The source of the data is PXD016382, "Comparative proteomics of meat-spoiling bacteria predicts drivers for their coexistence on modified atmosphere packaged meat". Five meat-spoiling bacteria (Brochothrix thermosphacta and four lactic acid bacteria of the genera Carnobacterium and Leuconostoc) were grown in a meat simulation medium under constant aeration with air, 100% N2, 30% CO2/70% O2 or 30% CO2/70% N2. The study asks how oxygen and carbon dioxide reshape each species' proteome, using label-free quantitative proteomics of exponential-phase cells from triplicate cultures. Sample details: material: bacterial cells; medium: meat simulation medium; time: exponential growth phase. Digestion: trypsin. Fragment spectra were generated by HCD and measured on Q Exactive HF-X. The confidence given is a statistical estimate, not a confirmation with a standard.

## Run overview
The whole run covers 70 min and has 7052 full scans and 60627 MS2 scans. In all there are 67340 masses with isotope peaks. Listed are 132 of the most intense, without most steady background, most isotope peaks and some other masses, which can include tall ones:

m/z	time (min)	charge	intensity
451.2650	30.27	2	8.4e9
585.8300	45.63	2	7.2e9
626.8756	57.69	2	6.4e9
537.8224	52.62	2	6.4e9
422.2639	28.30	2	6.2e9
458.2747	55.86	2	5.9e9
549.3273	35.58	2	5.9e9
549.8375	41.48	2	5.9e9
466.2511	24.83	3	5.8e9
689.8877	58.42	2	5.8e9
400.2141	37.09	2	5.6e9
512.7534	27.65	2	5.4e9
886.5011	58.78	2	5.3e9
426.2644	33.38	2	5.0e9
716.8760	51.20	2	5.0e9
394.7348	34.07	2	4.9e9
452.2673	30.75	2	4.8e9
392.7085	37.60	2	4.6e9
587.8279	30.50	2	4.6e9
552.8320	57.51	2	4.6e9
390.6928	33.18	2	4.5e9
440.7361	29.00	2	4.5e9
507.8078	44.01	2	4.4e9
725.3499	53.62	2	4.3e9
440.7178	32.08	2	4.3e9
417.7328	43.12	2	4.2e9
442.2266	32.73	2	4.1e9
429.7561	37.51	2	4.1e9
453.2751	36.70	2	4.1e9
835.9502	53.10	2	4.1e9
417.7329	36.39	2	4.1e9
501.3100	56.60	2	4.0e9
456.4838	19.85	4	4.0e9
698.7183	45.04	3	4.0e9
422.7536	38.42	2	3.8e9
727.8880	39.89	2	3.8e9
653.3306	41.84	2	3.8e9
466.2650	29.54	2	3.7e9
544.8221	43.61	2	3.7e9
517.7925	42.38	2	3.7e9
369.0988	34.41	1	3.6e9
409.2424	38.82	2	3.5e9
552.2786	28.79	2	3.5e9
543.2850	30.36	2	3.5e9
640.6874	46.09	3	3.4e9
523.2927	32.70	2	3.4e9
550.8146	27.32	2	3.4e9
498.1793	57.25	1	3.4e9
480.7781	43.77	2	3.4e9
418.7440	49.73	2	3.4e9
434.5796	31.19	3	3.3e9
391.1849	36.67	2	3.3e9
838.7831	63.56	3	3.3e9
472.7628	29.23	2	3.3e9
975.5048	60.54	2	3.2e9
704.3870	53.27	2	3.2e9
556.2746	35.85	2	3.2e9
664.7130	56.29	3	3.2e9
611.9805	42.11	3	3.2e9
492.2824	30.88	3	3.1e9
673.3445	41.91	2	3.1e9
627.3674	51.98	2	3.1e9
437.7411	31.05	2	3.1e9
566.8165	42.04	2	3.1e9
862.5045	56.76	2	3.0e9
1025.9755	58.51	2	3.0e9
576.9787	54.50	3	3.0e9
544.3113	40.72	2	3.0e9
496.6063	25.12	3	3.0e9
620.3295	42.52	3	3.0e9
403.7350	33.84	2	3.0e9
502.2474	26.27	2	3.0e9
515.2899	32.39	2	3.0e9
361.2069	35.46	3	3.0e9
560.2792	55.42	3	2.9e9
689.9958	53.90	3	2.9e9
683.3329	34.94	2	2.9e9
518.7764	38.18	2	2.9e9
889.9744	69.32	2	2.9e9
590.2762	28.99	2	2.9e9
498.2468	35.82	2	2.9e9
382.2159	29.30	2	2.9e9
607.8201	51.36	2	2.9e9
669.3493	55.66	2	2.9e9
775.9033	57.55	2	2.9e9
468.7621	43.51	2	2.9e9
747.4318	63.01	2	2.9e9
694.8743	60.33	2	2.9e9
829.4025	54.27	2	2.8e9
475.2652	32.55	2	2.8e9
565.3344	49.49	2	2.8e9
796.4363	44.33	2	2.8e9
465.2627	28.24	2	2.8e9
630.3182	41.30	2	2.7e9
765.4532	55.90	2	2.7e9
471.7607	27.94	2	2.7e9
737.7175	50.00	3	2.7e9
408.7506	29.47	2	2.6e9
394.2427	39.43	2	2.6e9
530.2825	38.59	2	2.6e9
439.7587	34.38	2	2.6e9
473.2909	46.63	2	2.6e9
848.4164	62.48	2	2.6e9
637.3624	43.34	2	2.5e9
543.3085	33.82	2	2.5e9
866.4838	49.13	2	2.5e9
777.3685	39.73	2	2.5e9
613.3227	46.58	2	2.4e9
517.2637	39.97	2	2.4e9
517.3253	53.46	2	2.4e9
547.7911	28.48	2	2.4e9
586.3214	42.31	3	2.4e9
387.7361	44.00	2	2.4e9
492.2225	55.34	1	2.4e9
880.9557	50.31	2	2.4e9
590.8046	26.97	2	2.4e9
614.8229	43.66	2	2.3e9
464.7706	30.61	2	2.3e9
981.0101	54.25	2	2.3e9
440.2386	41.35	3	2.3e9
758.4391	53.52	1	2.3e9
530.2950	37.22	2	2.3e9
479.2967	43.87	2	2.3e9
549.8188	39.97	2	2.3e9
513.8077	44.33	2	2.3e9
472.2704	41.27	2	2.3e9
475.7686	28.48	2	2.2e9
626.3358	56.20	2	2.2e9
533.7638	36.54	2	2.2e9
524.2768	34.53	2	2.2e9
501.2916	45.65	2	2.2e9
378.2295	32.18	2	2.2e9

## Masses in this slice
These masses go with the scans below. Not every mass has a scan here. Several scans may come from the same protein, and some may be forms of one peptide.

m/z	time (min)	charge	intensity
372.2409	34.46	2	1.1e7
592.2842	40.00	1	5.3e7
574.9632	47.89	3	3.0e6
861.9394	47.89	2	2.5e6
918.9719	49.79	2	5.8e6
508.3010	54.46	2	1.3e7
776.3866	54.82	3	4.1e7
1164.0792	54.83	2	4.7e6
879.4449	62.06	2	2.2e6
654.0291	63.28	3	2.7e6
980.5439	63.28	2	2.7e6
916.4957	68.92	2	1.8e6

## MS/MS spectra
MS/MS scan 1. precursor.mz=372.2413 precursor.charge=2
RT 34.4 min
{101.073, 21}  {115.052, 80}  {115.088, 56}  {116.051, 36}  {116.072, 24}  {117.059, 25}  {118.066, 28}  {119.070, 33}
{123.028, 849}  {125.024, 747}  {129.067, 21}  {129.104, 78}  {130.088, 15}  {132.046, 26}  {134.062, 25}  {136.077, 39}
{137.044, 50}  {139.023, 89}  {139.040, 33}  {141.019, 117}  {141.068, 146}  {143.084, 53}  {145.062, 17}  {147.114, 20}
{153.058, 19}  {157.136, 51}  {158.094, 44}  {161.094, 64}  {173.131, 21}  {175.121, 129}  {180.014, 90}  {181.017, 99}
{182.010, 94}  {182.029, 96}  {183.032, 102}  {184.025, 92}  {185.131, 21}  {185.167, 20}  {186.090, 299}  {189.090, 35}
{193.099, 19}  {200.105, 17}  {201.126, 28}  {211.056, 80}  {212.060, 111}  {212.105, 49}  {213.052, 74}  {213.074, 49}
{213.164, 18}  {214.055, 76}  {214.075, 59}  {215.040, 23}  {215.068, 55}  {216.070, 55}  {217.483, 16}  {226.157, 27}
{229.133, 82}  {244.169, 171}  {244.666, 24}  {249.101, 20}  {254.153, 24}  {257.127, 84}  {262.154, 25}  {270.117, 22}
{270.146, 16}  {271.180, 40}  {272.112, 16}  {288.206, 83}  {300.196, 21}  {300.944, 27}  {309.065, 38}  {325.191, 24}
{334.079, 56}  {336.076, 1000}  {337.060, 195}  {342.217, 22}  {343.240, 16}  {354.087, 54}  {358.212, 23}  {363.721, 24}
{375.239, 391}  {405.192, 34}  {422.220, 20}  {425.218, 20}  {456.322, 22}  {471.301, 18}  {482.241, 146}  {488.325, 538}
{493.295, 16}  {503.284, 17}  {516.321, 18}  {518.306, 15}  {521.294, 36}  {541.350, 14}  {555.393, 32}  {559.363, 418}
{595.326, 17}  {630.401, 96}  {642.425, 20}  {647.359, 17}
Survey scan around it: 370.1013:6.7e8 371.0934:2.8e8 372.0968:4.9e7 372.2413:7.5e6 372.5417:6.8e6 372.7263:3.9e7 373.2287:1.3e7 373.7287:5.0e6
Candidate peptides:
1) TSVLVPK, probability 0.90
Labelled peaks: 244.169 (y2), 129.104 (y1-18), 161.094 (a2), 189.090 (b2), 555.393 (y5), 226.157 (y2-18), 456.322 (y4), 147.114 (y1), 642.425 (y6), 343.240 (y3), 270.146 (b3-18), 130.088 (y1-17)
Likely co-fragmented peptide: GGAALSIR, charge 2, m/z 372.73; its peaks: 115.052 (b2), 175.121 (y1), 186.090 (b3), 257.127 (b4), 288.206 (y2), 375.239 (y3), 488.325 (y4), 559.363 (y5), 630.401 (y6)

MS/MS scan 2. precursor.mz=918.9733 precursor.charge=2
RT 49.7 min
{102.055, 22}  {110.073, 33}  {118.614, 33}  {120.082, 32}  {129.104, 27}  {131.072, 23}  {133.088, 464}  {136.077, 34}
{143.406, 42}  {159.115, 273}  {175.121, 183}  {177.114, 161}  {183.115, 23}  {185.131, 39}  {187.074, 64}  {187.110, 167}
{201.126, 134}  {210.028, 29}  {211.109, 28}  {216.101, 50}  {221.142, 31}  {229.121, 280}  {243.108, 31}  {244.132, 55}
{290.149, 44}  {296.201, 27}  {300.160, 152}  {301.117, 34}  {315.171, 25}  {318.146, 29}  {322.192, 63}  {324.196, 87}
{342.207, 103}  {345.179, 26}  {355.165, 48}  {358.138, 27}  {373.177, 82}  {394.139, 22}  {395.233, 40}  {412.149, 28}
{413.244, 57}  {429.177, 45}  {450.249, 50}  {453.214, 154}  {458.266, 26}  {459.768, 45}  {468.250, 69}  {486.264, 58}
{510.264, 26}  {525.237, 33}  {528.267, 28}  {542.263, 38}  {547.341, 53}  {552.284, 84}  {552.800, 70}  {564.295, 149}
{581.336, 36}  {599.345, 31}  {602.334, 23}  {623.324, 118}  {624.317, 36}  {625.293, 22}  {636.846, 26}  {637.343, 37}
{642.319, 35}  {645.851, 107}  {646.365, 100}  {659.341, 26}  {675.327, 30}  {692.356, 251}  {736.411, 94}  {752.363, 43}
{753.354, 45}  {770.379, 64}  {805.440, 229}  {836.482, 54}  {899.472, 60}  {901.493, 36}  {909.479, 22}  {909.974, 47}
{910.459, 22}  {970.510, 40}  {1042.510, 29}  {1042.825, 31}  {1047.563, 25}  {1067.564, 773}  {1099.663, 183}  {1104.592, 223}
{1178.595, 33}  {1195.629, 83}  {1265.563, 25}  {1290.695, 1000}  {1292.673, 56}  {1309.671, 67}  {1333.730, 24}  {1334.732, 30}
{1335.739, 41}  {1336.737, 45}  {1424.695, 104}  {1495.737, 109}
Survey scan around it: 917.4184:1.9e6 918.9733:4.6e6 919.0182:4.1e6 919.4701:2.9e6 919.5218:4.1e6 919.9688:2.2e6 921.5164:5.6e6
Candidate peptides:
1) EVIADNQPAYLAVYDR, probability 0.99
Labelled peaks: 1067.564 (y9), 229.121 (b2), 175.121 (y1), 453.214 (y3), 300.160 (internal IAD), 201.126 (a2), 623.324 (y5), 1495.737 (y13), 1424.695 (y12), 342.207 (b3), 736.411 (y6), 324.196 (b3-18), 552.284 (y4), 1195.629 (y10), 1309.671 (y11), 770.379 (b7), 899.472 (y7), 413.244 (b4), 909.974 (precursor-18^2), 753.354 (b7-17), 429.177 (internal ADNQ), 290.149 (y2), 752.363 (b7-18), 395.233 (b4-18), 970.510 (y8), 642.319 (b6), 301.117 (internal ADN), 136.077 (Y immonium), 1178.595 (y10-17), 528.267 (b5), 211.109 (b2-18), 358.138 (internal DNQ), 510.264 (b5-18), 625.293 (b6-17), 910.459 (precursor-17^2), 102.055 (a1)

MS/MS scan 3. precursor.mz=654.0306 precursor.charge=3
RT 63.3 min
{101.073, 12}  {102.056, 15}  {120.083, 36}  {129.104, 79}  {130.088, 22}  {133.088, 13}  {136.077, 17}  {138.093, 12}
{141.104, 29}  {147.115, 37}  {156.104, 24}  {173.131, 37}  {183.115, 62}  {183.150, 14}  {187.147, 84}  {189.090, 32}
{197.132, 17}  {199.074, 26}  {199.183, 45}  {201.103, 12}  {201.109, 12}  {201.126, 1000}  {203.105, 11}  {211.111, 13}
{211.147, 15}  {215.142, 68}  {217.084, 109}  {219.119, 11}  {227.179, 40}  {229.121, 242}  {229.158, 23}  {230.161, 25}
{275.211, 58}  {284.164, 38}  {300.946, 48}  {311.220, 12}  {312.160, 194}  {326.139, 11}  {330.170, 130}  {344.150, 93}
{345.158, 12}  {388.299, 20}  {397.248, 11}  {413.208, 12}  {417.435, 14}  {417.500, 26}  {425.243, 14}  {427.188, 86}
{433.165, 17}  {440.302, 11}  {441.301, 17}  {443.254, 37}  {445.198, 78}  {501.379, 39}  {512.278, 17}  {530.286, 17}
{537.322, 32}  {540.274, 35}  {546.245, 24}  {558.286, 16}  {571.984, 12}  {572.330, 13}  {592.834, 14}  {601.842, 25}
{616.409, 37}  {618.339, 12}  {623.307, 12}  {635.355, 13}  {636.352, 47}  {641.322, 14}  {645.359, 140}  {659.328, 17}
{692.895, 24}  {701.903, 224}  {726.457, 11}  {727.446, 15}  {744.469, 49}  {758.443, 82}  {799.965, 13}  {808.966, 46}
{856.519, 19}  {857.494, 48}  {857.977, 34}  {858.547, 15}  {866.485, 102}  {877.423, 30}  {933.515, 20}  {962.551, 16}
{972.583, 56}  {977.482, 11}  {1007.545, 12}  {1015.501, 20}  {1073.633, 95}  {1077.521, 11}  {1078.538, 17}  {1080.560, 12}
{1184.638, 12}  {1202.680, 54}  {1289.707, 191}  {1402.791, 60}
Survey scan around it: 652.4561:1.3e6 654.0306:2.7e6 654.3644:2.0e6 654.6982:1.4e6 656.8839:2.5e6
Candidate peptides:
1) DLDTILSETDIQDLLKK, probability 0.99
Labelled peaks: 201.126 (a2), 229.121 (b2), 701.903 (y12^2), 312.160 (internal LDT-18), 1289.707 (y11), 645.359 (y11^2), 330.170 (internal LDT), 217.084 (internal DT), 866.485 (y15^2), 1073.633 (y9), 344.150 (b3), 427.188 (b4-18), 187.147 (internal TI-28), 758.443 (y13^2), 129.104 (y1-18), 445.198 (b4), 215.142 (internal TI), 1402.791 (y12), 275.211 (y2), 972.583 (y8), 1202.680 (y10), 744.469 (y6), 636.352 (y11-18^2), 808.966 (y14^2), 199.183 (internal IL-28), 227.179 (internal IL), 501.379 (y4), 616.409 (y5), 147.115 (y1), 443.254 (internal LDTI), 540.274 (b5-18), 857.977 (y15-17^2), 537.322 (y9^2), 189.090 (internal DT-28), 199.074 (internal DT-18), 601.842 (y10^2), 692.895 (y12-18^2), 130.088 (y1-17), 388.299 (y3), 530.286 (a5), 197.132 (internal TI-18), 433.165 (internal SETD), 558.286 (b5), 102.056 (E immonium), 727.446 (y6-17), 592.834 (y10-18^2), 799.965 (y14-18^2), 211.111 (b2-18), 101.073 (Q immonium), 326.139 (b3-18), 726.457 (y6-18)

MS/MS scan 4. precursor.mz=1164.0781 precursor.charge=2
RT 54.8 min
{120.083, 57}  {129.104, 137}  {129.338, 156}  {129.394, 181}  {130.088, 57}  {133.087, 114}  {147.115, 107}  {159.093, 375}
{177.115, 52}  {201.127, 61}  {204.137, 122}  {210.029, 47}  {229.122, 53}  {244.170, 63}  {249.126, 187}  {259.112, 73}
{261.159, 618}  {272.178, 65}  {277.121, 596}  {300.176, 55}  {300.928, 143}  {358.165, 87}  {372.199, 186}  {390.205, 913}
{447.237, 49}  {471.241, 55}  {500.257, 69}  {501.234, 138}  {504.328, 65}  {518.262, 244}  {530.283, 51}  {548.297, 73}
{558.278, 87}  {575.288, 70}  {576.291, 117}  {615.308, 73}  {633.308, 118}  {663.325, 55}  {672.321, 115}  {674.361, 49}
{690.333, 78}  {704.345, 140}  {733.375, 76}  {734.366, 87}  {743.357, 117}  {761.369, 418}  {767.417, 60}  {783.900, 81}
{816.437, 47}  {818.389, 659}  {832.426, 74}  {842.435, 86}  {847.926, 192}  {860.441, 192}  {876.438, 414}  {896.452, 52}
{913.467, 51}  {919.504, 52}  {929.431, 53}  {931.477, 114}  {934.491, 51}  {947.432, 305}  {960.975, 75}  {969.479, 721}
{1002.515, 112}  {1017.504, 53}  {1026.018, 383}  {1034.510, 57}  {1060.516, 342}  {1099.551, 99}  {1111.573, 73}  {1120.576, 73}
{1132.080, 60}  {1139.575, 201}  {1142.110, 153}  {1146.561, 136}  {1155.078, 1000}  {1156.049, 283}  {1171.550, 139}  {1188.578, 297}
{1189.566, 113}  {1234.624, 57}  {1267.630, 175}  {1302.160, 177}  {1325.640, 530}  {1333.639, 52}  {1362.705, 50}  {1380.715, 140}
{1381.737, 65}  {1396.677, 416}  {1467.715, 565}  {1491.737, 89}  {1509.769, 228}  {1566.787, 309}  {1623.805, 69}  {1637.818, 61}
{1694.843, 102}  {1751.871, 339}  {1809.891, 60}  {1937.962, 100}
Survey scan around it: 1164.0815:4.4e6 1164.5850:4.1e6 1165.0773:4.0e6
Candidate peptides:
1) EFLWGGAVAAHQLEGGWQEGGK, probability 0.99
Labelled peaks: 1155.078 (precursor-18^2), 390.205 (b3), 969.479 (b18^2), 818.389 (y8), 261.159 (y3), 277.121 (b2), 1467.715 (y14), 1325.640 (y12), 761.369 (b7), 1396.677 (y13), 876.438 (y18^2), 1026.018 (y20^2), 159.093 (W immonium), 1060.516 (y10), 1751.871 (y18), 1566.787 (b15), 947.432 (y9), 1188.578 (y11), 518.262 (y5), 1509.769 (b14), 1139.575 (b11), 847.926 (y17^2), 860.441 (b8), 249.126 (a2), 372.199 (b3-18), 1267.630 (b12), 1380.715 (b13), 704.345 (y6), 1171.550 (y11-17), 501.234 (y5-17), 129.104 (y1-18), 204.137 (y2), 633.308 (b5), 743.357 (b7-18), 576.291 (b4), 672.321 (b6-18), 931.477 (b9), 1002.515 (b10), 147.115 (y1), 1694.843 (y17), 1937.962 (b18), 1099.551 (y21^2), 734.366 (y14^2), 558.278 (b4-18), 842.435 (b8-18), 783.900 (b15^2), 690.333 (b6), 733.375 (a7), 259.112 (b2-18), 548.297 (a4), 500.257 (y5-18), 1623.805 (b16), 272.178 (internal LW-28), 1637.818 (y16), 1809.891 (b17), 120.083 (F immonium), 130.088 (y1-17), 663.325 (y12^2), 300.176 (internal LW), 1017.504 (y20-17^2), 896.452 (b17-18^2), 913.467 (b9-18), 1362.705 (b13-18)

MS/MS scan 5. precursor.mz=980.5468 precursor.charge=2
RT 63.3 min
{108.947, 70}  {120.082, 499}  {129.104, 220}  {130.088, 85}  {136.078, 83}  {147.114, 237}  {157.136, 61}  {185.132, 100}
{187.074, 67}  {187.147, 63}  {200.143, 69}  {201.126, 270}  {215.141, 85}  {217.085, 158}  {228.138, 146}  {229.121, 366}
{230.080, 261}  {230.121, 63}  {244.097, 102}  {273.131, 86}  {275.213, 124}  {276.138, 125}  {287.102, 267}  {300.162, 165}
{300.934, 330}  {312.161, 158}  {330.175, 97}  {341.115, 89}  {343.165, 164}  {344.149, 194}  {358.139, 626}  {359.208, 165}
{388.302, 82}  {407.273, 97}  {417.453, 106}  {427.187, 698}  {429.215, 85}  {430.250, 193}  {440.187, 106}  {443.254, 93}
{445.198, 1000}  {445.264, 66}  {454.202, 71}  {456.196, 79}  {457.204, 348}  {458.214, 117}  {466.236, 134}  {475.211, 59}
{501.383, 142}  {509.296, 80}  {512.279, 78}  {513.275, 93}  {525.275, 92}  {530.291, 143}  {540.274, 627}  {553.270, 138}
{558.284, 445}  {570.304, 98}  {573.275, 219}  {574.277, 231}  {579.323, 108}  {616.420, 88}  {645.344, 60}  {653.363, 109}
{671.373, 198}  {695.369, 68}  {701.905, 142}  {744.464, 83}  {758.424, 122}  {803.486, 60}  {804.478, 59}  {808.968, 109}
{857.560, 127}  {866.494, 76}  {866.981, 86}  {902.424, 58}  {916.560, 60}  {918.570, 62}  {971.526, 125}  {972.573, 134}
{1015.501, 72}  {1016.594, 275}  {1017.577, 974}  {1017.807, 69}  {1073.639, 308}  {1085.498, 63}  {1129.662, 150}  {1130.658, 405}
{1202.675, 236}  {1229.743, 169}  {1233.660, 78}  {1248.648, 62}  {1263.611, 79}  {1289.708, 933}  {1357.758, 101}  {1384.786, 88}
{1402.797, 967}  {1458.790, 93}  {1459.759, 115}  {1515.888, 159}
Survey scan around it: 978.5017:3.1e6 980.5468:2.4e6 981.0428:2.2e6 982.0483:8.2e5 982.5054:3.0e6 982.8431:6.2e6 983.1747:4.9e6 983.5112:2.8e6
Same neutral mass as scan 3, in a different charge state and at about the same time. Shared peaks include scan 3's y9, y10, y11, y11^2, y12, y12^2, y14^2 and y15^2.
Candidate peptides:
1) DLDTILSETDIQDLLKK, probability 0.90
Labelled peaks: 445.198 (b4), 1402.797 (y12), 1289.708 (y11), 427.187 (b4-18), 540.274 (b5-18), 558.284 (b5), 229.121 (b2), 1073.639 (y9), 201.126 (a2), 147.114 (y1), 1202.675 (y10), 129.104 (y1-18), 671.373 (b6), 344.149 (b3), 1515.888 (y13), 217.085 (internal DT), 530.291 (a5), 701.905 (y12^2), 501.383 (y4), 972.573 (y8), 857.560 (y7), 971.526 (precursor-18^2), 275.213 (y2), 808.968 (y14^2), 653.363 (b6-18), 244.097 (internal QD), 443.254 (internal LDTI), 1384.786 (y12-18), 616.420 (y5), 215.141 (internal TI), 130.088 (y1-17), 744.464 (y6), 388.302 (y3), 866.494 (y15^2), 187.147 (internal TI-28), 1085.498 (b10-18), 645.344 (y11^2)

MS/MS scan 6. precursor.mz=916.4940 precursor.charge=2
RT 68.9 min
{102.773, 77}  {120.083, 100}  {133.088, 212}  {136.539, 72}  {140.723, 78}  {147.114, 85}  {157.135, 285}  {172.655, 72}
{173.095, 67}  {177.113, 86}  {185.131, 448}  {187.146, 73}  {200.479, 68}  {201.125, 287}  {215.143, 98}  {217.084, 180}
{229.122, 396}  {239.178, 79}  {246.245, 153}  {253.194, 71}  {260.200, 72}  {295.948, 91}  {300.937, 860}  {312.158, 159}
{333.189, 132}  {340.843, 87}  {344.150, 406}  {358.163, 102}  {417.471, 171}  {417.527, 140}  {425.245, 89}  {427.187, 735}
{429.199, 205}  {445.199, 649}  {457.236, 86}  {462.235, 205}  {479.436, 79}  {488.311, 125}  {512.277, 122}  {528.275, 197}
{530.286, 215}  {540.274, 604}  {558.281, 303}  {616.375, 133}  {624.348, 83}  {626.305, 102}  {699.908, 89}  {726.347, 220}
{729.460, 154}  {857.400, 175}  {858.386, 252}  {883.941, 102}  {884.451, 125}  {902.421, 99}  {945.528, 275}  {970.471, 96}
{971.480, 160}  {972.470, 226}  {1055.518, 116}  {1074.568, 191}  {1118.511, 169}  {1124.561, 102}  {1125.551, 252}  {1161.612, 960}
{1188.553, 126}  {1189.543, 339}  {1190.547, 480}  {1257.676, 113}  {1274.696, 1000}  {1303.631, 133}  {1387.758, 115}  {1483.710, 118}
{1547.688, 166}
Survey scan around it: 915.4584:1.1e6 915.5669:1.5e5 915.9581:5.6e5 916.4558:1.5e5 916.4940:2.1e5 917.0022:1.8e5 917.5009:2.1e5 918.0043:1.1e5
Against scan 3, the neutral mass is about 128.10 Da lighter. Shared peaks include scan 3's b2, b3, b4, b5 and y1. Shifted by that mass: that scan's y3 to 260.200 (y2 here), y5 to 488.311 (y4 here), y6 to 616.375 (y5 here), y9 to 945.528 (y8 here), y10 to 1074.568 (y9 here).
Candidate peptides:
1) DLDTILSETDIQDLLK, probability 0.99
Labelled peaks: 1274.696 (y11), 1161.612 (y10), 427.187 (b4-18), 445.199 (b4), 540.274 (b5-18), 344.150 (b3), 229.122 (b2), 558.281 (b5), 201.125 (a2), 945.528 (y8), 530.286 (a5), 1074.568 (y9), 217.084 (internal DT), 729.460 (y6), 616.375 (y5), 488.311 (y4), 1387.758 (y12), 1257.676 (y11-17), 215.143 (internal TI), 970.471 (b9-18), 147.114 (y1), 187.146 (internal TI-28), 260.200 (y2)
Likely co-fragmented peptide: ALVDEIAM(+15.99)LMTYEASR, charge 2, m/z 914.96; its peaks: 185.131 (b2), 333.189 (y3), 462.235 (y4), 528.275 (b5), 726.347 (y6), 1188.553 (y10)

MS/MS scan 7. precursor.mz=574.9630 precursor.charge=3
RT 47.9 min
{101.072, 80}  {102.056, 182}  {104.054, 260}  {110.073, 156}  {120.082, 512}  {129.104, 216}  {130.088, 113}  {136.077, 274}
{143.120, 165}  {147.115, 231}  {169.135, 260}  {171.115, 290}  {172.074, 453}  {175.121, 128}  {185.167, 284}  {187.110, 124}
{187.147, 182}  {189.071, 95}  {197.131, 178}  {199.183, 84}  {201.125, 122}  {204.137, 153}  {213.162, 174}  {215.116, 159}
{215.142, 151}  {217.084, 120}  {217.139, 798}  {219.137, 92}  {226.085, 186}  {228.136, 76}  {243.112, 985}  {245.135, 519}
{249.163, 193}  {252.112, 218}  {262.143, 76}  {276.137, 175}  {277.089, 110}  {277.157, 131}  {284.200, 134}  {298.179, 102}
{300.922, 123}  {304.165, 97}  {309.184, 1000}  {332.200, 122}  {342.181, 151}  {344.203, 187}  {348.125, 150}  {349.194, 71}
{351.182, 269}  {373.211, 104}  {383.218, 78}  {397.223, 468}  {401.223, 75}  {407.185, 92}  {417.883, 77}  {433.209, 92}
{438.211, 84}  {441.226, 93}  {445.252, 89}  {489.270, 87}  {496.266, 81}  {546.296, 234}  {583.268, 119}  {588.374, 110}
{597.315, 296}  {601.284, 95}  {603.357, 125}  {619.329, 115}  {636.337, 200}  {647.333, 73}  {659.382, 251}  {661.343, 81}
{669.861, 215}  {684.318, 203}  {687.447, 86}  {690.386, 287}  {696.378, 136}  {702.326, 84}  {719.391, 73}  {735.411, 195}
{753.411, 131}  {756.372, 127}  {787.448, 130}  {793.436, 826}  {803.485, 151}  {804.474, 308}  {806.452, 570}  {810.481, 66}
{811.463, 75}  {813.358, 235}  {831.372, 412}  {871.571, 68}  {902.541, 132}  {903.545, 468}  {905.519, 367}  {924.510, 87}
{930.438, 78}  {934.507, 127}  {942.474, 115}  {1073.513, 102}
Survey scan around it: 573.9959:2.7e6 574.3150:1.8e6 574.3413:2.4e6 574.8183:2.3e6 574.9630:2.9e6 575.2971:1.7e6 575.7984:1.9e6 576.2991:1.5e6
Candidate peptides:
1) NHVSYTEVPVTFMAK, probability 0.99
Labelled peaks: 793.436 (y7), 120.082 (F immonium), 397.223 (y7^2), 831.372 (b7), 597.315 (y5), 136.077 (Y immonium), 351.182 (b3), 104.054 (M immonium), 813.358 (b7-18), 147.115 (y1), 252.112 (b2), 129.104 (y1-18), 684.318 (b6-18), 102.056 (E immonium), 110.073 (H immonium), 696.378 (y6), 201.125 (y2-17), 583.268 (b5-18), 130.088 (y1-17), 298.179 (internal PVT), 601.284 (b5), 407.185 (b7-18^2), 445.252 (internal PVTF), 702.326 (b6), 438.211 (b4), 496.266 (y4), 930.438 (b8), 647.333 (internal PVTFMA), 349.194 (y3)
Likely co-fragmented peptide: NGAVAVFNLDK, charge 2, m/z 574.31; its peaks: 172.074 (b2), 243.112 (b3), 262.143 (y2), 342.181 (b4), 489.270 (y4), 636.337 (y5), 735.411 (y6), 806.452 (y7), 905.519 (y8)

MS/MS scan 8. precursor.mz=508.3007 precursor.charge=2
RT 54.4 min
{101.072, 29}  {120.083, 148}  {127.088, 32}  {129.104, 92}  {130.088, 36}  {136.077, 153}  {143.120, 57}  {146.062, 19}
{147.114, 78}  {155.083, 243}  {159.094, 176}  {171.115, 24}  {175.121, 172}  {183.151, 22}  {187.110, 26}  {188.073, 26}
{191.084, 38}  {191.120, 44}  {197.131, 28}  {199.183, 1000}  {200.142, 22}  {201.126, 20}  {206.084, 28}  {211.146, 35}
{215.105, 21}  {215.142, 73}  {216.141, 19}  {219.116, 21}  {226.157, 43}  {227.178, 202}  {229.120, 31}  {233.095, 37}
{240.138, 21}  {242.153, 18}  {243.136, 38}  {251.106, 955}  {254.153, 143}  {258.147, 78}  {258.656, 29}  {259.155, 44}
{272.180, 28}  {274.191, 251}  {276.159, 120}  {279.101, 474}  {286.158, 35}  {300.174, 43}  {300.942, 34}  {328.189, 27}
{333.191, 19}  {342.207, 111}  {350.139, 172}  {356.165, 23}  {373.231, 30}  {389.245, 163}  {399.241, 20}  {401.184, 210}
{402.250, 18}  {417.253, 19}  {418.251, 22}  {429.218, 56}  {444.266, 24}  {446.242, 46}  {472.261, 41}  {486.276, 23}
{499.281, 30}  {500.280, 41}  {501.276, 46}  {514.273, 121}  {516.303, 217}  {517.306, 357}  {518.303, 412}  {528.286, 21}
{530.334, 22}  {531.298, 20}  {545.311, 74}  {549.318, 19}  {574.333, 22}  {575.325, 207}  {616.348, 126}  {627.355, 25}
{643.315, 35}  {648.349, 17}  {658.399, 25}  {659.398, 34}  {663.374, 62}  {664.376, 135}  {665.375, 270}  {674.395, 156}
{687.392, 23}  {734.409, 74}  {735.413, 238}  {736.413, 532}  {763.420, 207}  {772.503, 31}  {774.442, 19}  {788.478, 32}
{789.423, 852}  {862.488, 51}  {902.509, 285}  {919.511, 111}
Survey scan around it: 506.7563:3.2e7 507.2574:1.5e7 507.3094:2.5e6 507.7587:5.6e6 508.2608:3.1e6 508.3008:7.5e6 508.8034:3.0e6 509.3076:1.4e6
Candidate peptides:
1) LLDVWLEK, probability 0.99
Labelled peaks: 199.183 (a2), 789.423 (y6), 902.509 (y7), 401.184 (internal DVW), 575.325 (y4), 227.178 (b2), 159.094 (W immonium), 389.245 (y3), 674.395 (y5), 514.273 (internal LDVW), 276.159 (y2), 342.207 (b3), 129.104 (y1-18), 147.114 (y1), 258.147 (y2-18), 429.218 (internal WLE), 130.088 (y1-17), 328.189 (internal LDV), 627.355 (b5), 528.286 (internal VWLE), 399.241 (internal VWL)
Likely co-fragmented peptide: DYAFPLMR, charge 2, m/z 506.76; its peaks: 175.121 (y1), 279.101 (b2), 350.139 (b3), 516.303 (y4), 663.374 (y5), 734.409 (y6)

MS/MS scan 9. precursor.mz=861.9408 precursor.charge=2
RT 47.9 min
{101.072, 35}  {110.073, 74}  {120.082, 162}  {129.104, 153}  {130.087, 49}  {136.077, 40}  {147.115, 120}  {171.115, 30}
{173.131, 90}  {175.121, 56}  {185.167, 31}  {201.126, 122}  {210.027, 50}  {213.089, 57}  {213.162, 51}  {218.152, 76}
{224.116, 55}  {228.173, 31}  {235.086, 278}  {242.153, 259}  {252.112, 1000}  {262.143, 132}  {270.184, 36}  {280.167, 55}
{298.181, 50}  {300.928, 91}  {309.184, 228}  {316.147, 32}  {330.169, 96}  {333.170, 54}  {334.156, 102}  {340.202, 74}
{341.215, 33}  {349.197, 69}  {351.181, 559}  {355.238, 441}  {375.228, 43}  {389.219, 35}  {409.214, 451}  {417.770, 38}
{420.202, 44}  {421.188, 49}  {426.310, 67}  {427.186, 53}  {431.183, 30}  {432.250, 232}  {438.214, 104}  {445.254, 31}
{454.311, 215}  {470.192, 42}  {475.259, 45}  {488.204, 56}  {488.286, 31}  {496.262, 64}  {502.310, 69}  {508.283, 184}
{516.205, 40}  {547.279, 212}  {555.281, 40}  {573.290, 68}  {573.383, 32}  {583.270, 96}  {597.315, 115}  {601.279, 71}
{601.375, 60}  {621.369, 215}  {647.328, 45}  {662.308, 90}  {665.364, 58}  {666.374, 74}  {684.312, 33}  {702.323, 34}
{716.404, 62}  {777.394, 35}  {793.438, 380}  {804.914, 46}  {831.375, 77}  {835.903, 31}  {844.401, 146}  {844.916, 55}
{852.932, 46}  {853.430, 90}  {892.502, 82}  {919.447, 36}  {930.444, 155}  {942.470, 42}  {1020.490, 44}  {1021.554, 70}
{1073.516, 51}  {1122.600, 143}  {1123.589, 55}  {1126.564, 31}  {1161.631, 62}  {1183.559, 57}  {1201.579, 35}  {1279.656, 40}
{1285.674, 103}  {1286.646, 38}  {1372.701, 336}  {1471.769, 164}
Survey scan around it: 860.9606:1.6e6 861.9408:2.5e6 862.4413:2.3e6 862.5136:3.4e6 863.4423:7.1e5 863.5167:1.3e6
The same neutral mass as scan 7, at another charge and at about the same time. The peaks in common include scan 7's b6, b7, b8, y1, y3, y4, y5 and y7.
Candidate peptides:
1) NHVSYTEVPVTFMAK, probability 0.99
Labelled peaks: 252.112 (b2), 351.181 (b3), 793.438 (y7), 1372.701 (y12), 235.086 (b2-17), 1471.769 (y13), 120.082 (F immonium), 930.444 (b8), 129.104 (y1-18), 1122.600 (y10), 201.126 (y2-17), 147.115 (y1), 597.315 (y5), 438.214 (b4), 1285.674 (y11), 334.156 (b3-17), 330.169 (internal TEV), 583.270 (b5-18), 853.430 (precursor-17^2), 892.502 (y8), 831.375 (b7), 218.152 (y2), 110.073 (H immonium), 601.279 (b5), 1021.554 (y9), 349.197 (y3), 496.262 (y4), 224.116 (a2), 280.167 (internal PVT-18), 333.170 (b3-18), 298.181 (internal PVT), 130.087 (y1-17), 421.188 (b4-17), 804.914 (y14^2), 852.932 (precursor-18^2), 647.328 (internal PVTFMA), 420.202 (b4-18), 136.077 (Y immonium), 555.281 (b10-17^2), 702.323 (b6), 684.312 (b6-18), 1126.564 (b10)

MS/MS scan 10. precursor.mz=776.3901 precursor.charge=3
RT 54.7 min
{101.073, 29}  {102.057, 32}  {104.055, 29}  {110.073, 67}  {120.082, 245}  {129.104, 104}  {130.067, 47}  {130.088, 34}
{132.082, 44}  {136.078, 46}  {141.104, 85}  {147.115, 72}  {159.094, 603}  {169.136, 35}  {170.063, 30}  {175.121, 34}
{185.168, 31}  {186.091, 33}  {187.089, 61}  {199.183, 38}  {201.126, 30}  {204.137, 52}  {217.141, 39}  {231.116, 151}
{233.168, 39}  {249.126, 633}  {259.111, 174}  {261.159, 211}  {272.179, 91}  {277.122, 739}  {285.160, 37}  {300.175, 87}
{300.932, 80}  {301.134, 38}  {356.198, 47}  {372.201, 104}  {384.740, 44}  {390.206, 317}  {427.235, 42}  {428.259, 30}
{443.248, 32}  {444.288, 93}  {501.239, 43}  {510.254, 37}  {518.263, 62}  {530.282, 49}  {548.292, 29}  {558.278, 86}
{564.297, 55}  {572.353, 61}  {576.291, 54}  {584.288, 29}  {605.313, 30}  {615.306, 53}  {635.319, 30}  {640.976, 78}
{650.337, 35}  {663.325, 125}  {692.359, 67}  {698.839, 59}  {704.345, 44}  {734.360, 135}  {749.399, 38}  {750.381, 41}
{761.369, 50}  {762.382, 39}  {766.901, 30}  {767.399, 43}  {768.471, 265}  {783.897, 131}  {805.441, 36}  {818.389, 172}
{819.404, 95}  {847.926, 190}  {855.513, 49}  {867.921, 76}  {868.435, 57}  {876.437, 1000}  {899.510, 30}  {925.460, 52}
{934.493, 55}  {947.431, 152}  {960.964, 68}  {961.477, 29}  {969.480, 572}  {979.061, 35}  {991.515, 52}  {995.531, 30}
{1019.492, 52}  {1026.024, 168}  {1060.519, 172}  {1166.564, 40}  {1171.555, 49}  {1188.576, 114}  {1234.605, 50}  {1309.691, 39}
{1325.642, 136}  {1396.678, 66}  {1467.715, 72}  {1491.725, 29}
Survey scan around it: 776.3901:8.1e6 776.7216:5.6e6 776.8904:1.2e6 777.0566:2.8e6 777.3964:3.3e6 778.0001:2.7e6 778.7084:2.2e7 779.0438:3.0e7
The same neutral mass as scan 4, at another charge and at about the same time. The peaks in common include scan 4's y12, y12^2, y13, y14, y14^2, y17^2, y18^2 and y20^2.
Candidate peptides:
1) EFLWGGAVAAHQLEGGWQEGGK, probability 0.99
Labelled peaks: 876.437 (y18^2), 277.122 (b2), 249.126 (a2), 159.094 (W immonium), 969.480 (b18^2), 390.206 (b3), 120.082 (F immonium), 261.159 (y3), 847.926 (y17^2), 259.111 (b2-18), 818.389 (y8), 1060.519 (y10), 1026.024 (y20^2), 947.431 (y9), 1325.642 (y12), 734.360 (y14^2), 783.897 (b15^2), 663.325 (y12^2), 1188.576 (y11), 129.104 (y1-18), 372.201 (b3-18), 272.179 (internal LW-28), 300.175 (internal LW), 558.278 (b4-18), 867.921 (y18-17^2), 147.115 (y1), 1467.715 (y14), 960.964 (b18-17^2), 110.073 (H immonium), 1396.678 (y13), 518.263 (y5), 187.089 (y4-17^2), 698.839 (y13^2), 576.291 (b4), 615.306 (b5-18), 204.137 (y2), 761.369 (b7), 1171.555 (y11-17), 704.345 (y6), 501.239 (y5-17), 301.134 (internal WGG), 285.160 (internal GGAV), 130.088 (y1-17), 186.091 (internal GGA), 102.057 (a1), 101.073 (Q immonium), 548.292 (a4)

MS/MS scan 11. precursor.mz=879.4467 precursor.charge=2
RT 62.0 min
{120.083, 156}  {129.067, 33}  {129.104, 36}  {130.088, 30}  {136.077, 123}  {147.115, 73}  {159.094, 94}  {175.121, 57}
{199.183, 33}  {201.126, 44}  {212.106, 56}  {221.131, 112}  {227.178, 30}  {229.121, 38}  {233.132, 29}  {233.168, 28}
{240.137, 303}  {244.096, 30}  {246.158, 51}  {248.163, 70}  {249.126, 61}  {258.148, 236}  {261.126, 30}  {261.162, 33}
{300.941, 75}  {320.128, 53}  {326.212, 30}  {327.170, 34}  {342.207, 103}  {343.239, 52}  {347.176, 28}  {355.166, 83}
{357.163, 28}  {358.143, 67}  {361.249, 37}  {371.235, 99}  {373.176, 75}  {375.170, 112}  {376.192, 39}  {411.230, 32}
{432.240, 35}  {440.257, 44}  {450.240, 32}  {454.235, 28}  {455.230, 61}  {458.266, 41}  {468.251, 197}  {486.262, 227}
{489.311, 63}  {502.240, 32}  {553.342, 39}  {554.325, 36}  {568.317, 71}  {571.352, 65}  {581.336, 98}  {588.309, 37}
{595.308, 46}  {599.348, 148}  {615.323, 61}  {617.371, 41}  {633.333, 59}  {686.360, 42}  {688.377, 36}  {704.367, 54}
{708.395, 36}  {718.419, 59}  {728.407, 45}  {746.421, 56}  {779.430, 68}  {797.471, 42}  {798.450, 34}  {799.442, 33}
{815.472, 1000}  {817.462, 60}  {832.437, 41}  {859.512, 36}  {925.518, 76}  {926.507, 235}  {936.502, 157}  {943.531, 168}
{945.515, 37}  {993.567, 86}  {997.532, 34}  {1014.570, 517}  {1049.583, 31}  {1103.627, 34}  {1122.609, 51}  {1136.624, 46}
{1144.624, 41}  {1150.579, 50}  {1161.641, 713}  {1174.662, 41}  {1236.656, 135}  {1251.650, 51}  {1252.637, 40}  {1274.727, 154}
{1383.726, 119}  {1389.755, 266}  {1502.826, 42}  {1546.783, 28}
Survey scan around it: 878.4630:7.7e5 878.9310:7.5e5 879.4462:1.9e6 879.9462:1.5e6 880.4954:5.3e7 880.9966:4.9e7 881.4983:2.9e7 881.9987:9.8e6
Candidate peptides:
1) NPYFNELTALYWAR, probability 0.99
Labelled peaks: 120.083 (F immonium), 1236.656 (y10), 136.077 (Y immonium), 1383.726 (y11), 375.170 (b3), 159.094 (W immonium), 993.567 (y8), 779.430 (y6), 358.143 (b3-17), 175.121 (y1), 212.106 (b2), 1122.609 (y9), 246.158 (y2), 595.308 (y4), 708.395 (y5), 432.240 (y3), 347.176 (a3), 357.163 (b3-18), 1546.783 (y12)

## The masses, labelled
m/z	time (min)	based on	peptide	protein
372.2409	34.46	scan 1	TSVLVPK	DUF4422 domain-containing protein (A0AB35FXT1)
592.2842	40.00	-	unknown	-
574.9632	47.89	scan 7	NHVSYTEVPVTFMAK	DUF4422 domain-containing protein (A0AB35FXT1)
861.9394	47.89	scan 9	NHVSYTEVPVTFMAK	DUF4422 domain-containing protein (A0AB35FXT1)
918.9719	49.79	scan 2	EVIADNQPAYLAVYDR	DUF4422 domain-containing protein (A0AB35FXT1)
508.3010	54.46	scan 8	LLDVWLEK	DUF4422 domain-containing protein (A0AB35FXT1)
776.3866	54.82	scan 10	EFLWGGAVAAHQLEGGWQEGGK	6-phospho-beta-glucosidase (A0AB35FY45)
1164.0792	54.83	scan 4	EFLWGGAVAAHQLEGGWQEGGK	6-phospho-beta-glucosidase (A0AB35FY45)
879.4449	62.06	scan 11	NPYFNELTALYWAR	DUF4422 domain-containing protein (A0AB35FXT1)
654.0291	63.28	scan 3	DLDTILSETDIQDLLKK	DUF4422 domain-containing protein (A0AB35FXT1)
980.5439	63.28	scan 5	DLDTILSETDIQDLLKK	DUF4422 domain-containing protein (A0AB35FXT1)
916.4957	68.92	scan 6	DLDTILSETDIQDLLK	DUF4422 domain-containing protein (A0AB35FXT1)

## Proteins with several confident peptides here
- Scans 1, 2, 3, 5, 6, 7, 8, 9 and 11: 7 peptides of DUF4422 domain-containing protein (KII88_01085, A0AB35FXT1). These scans cover residues 54-67, 91-114, 141-156 and 216-238 of its 258 residues.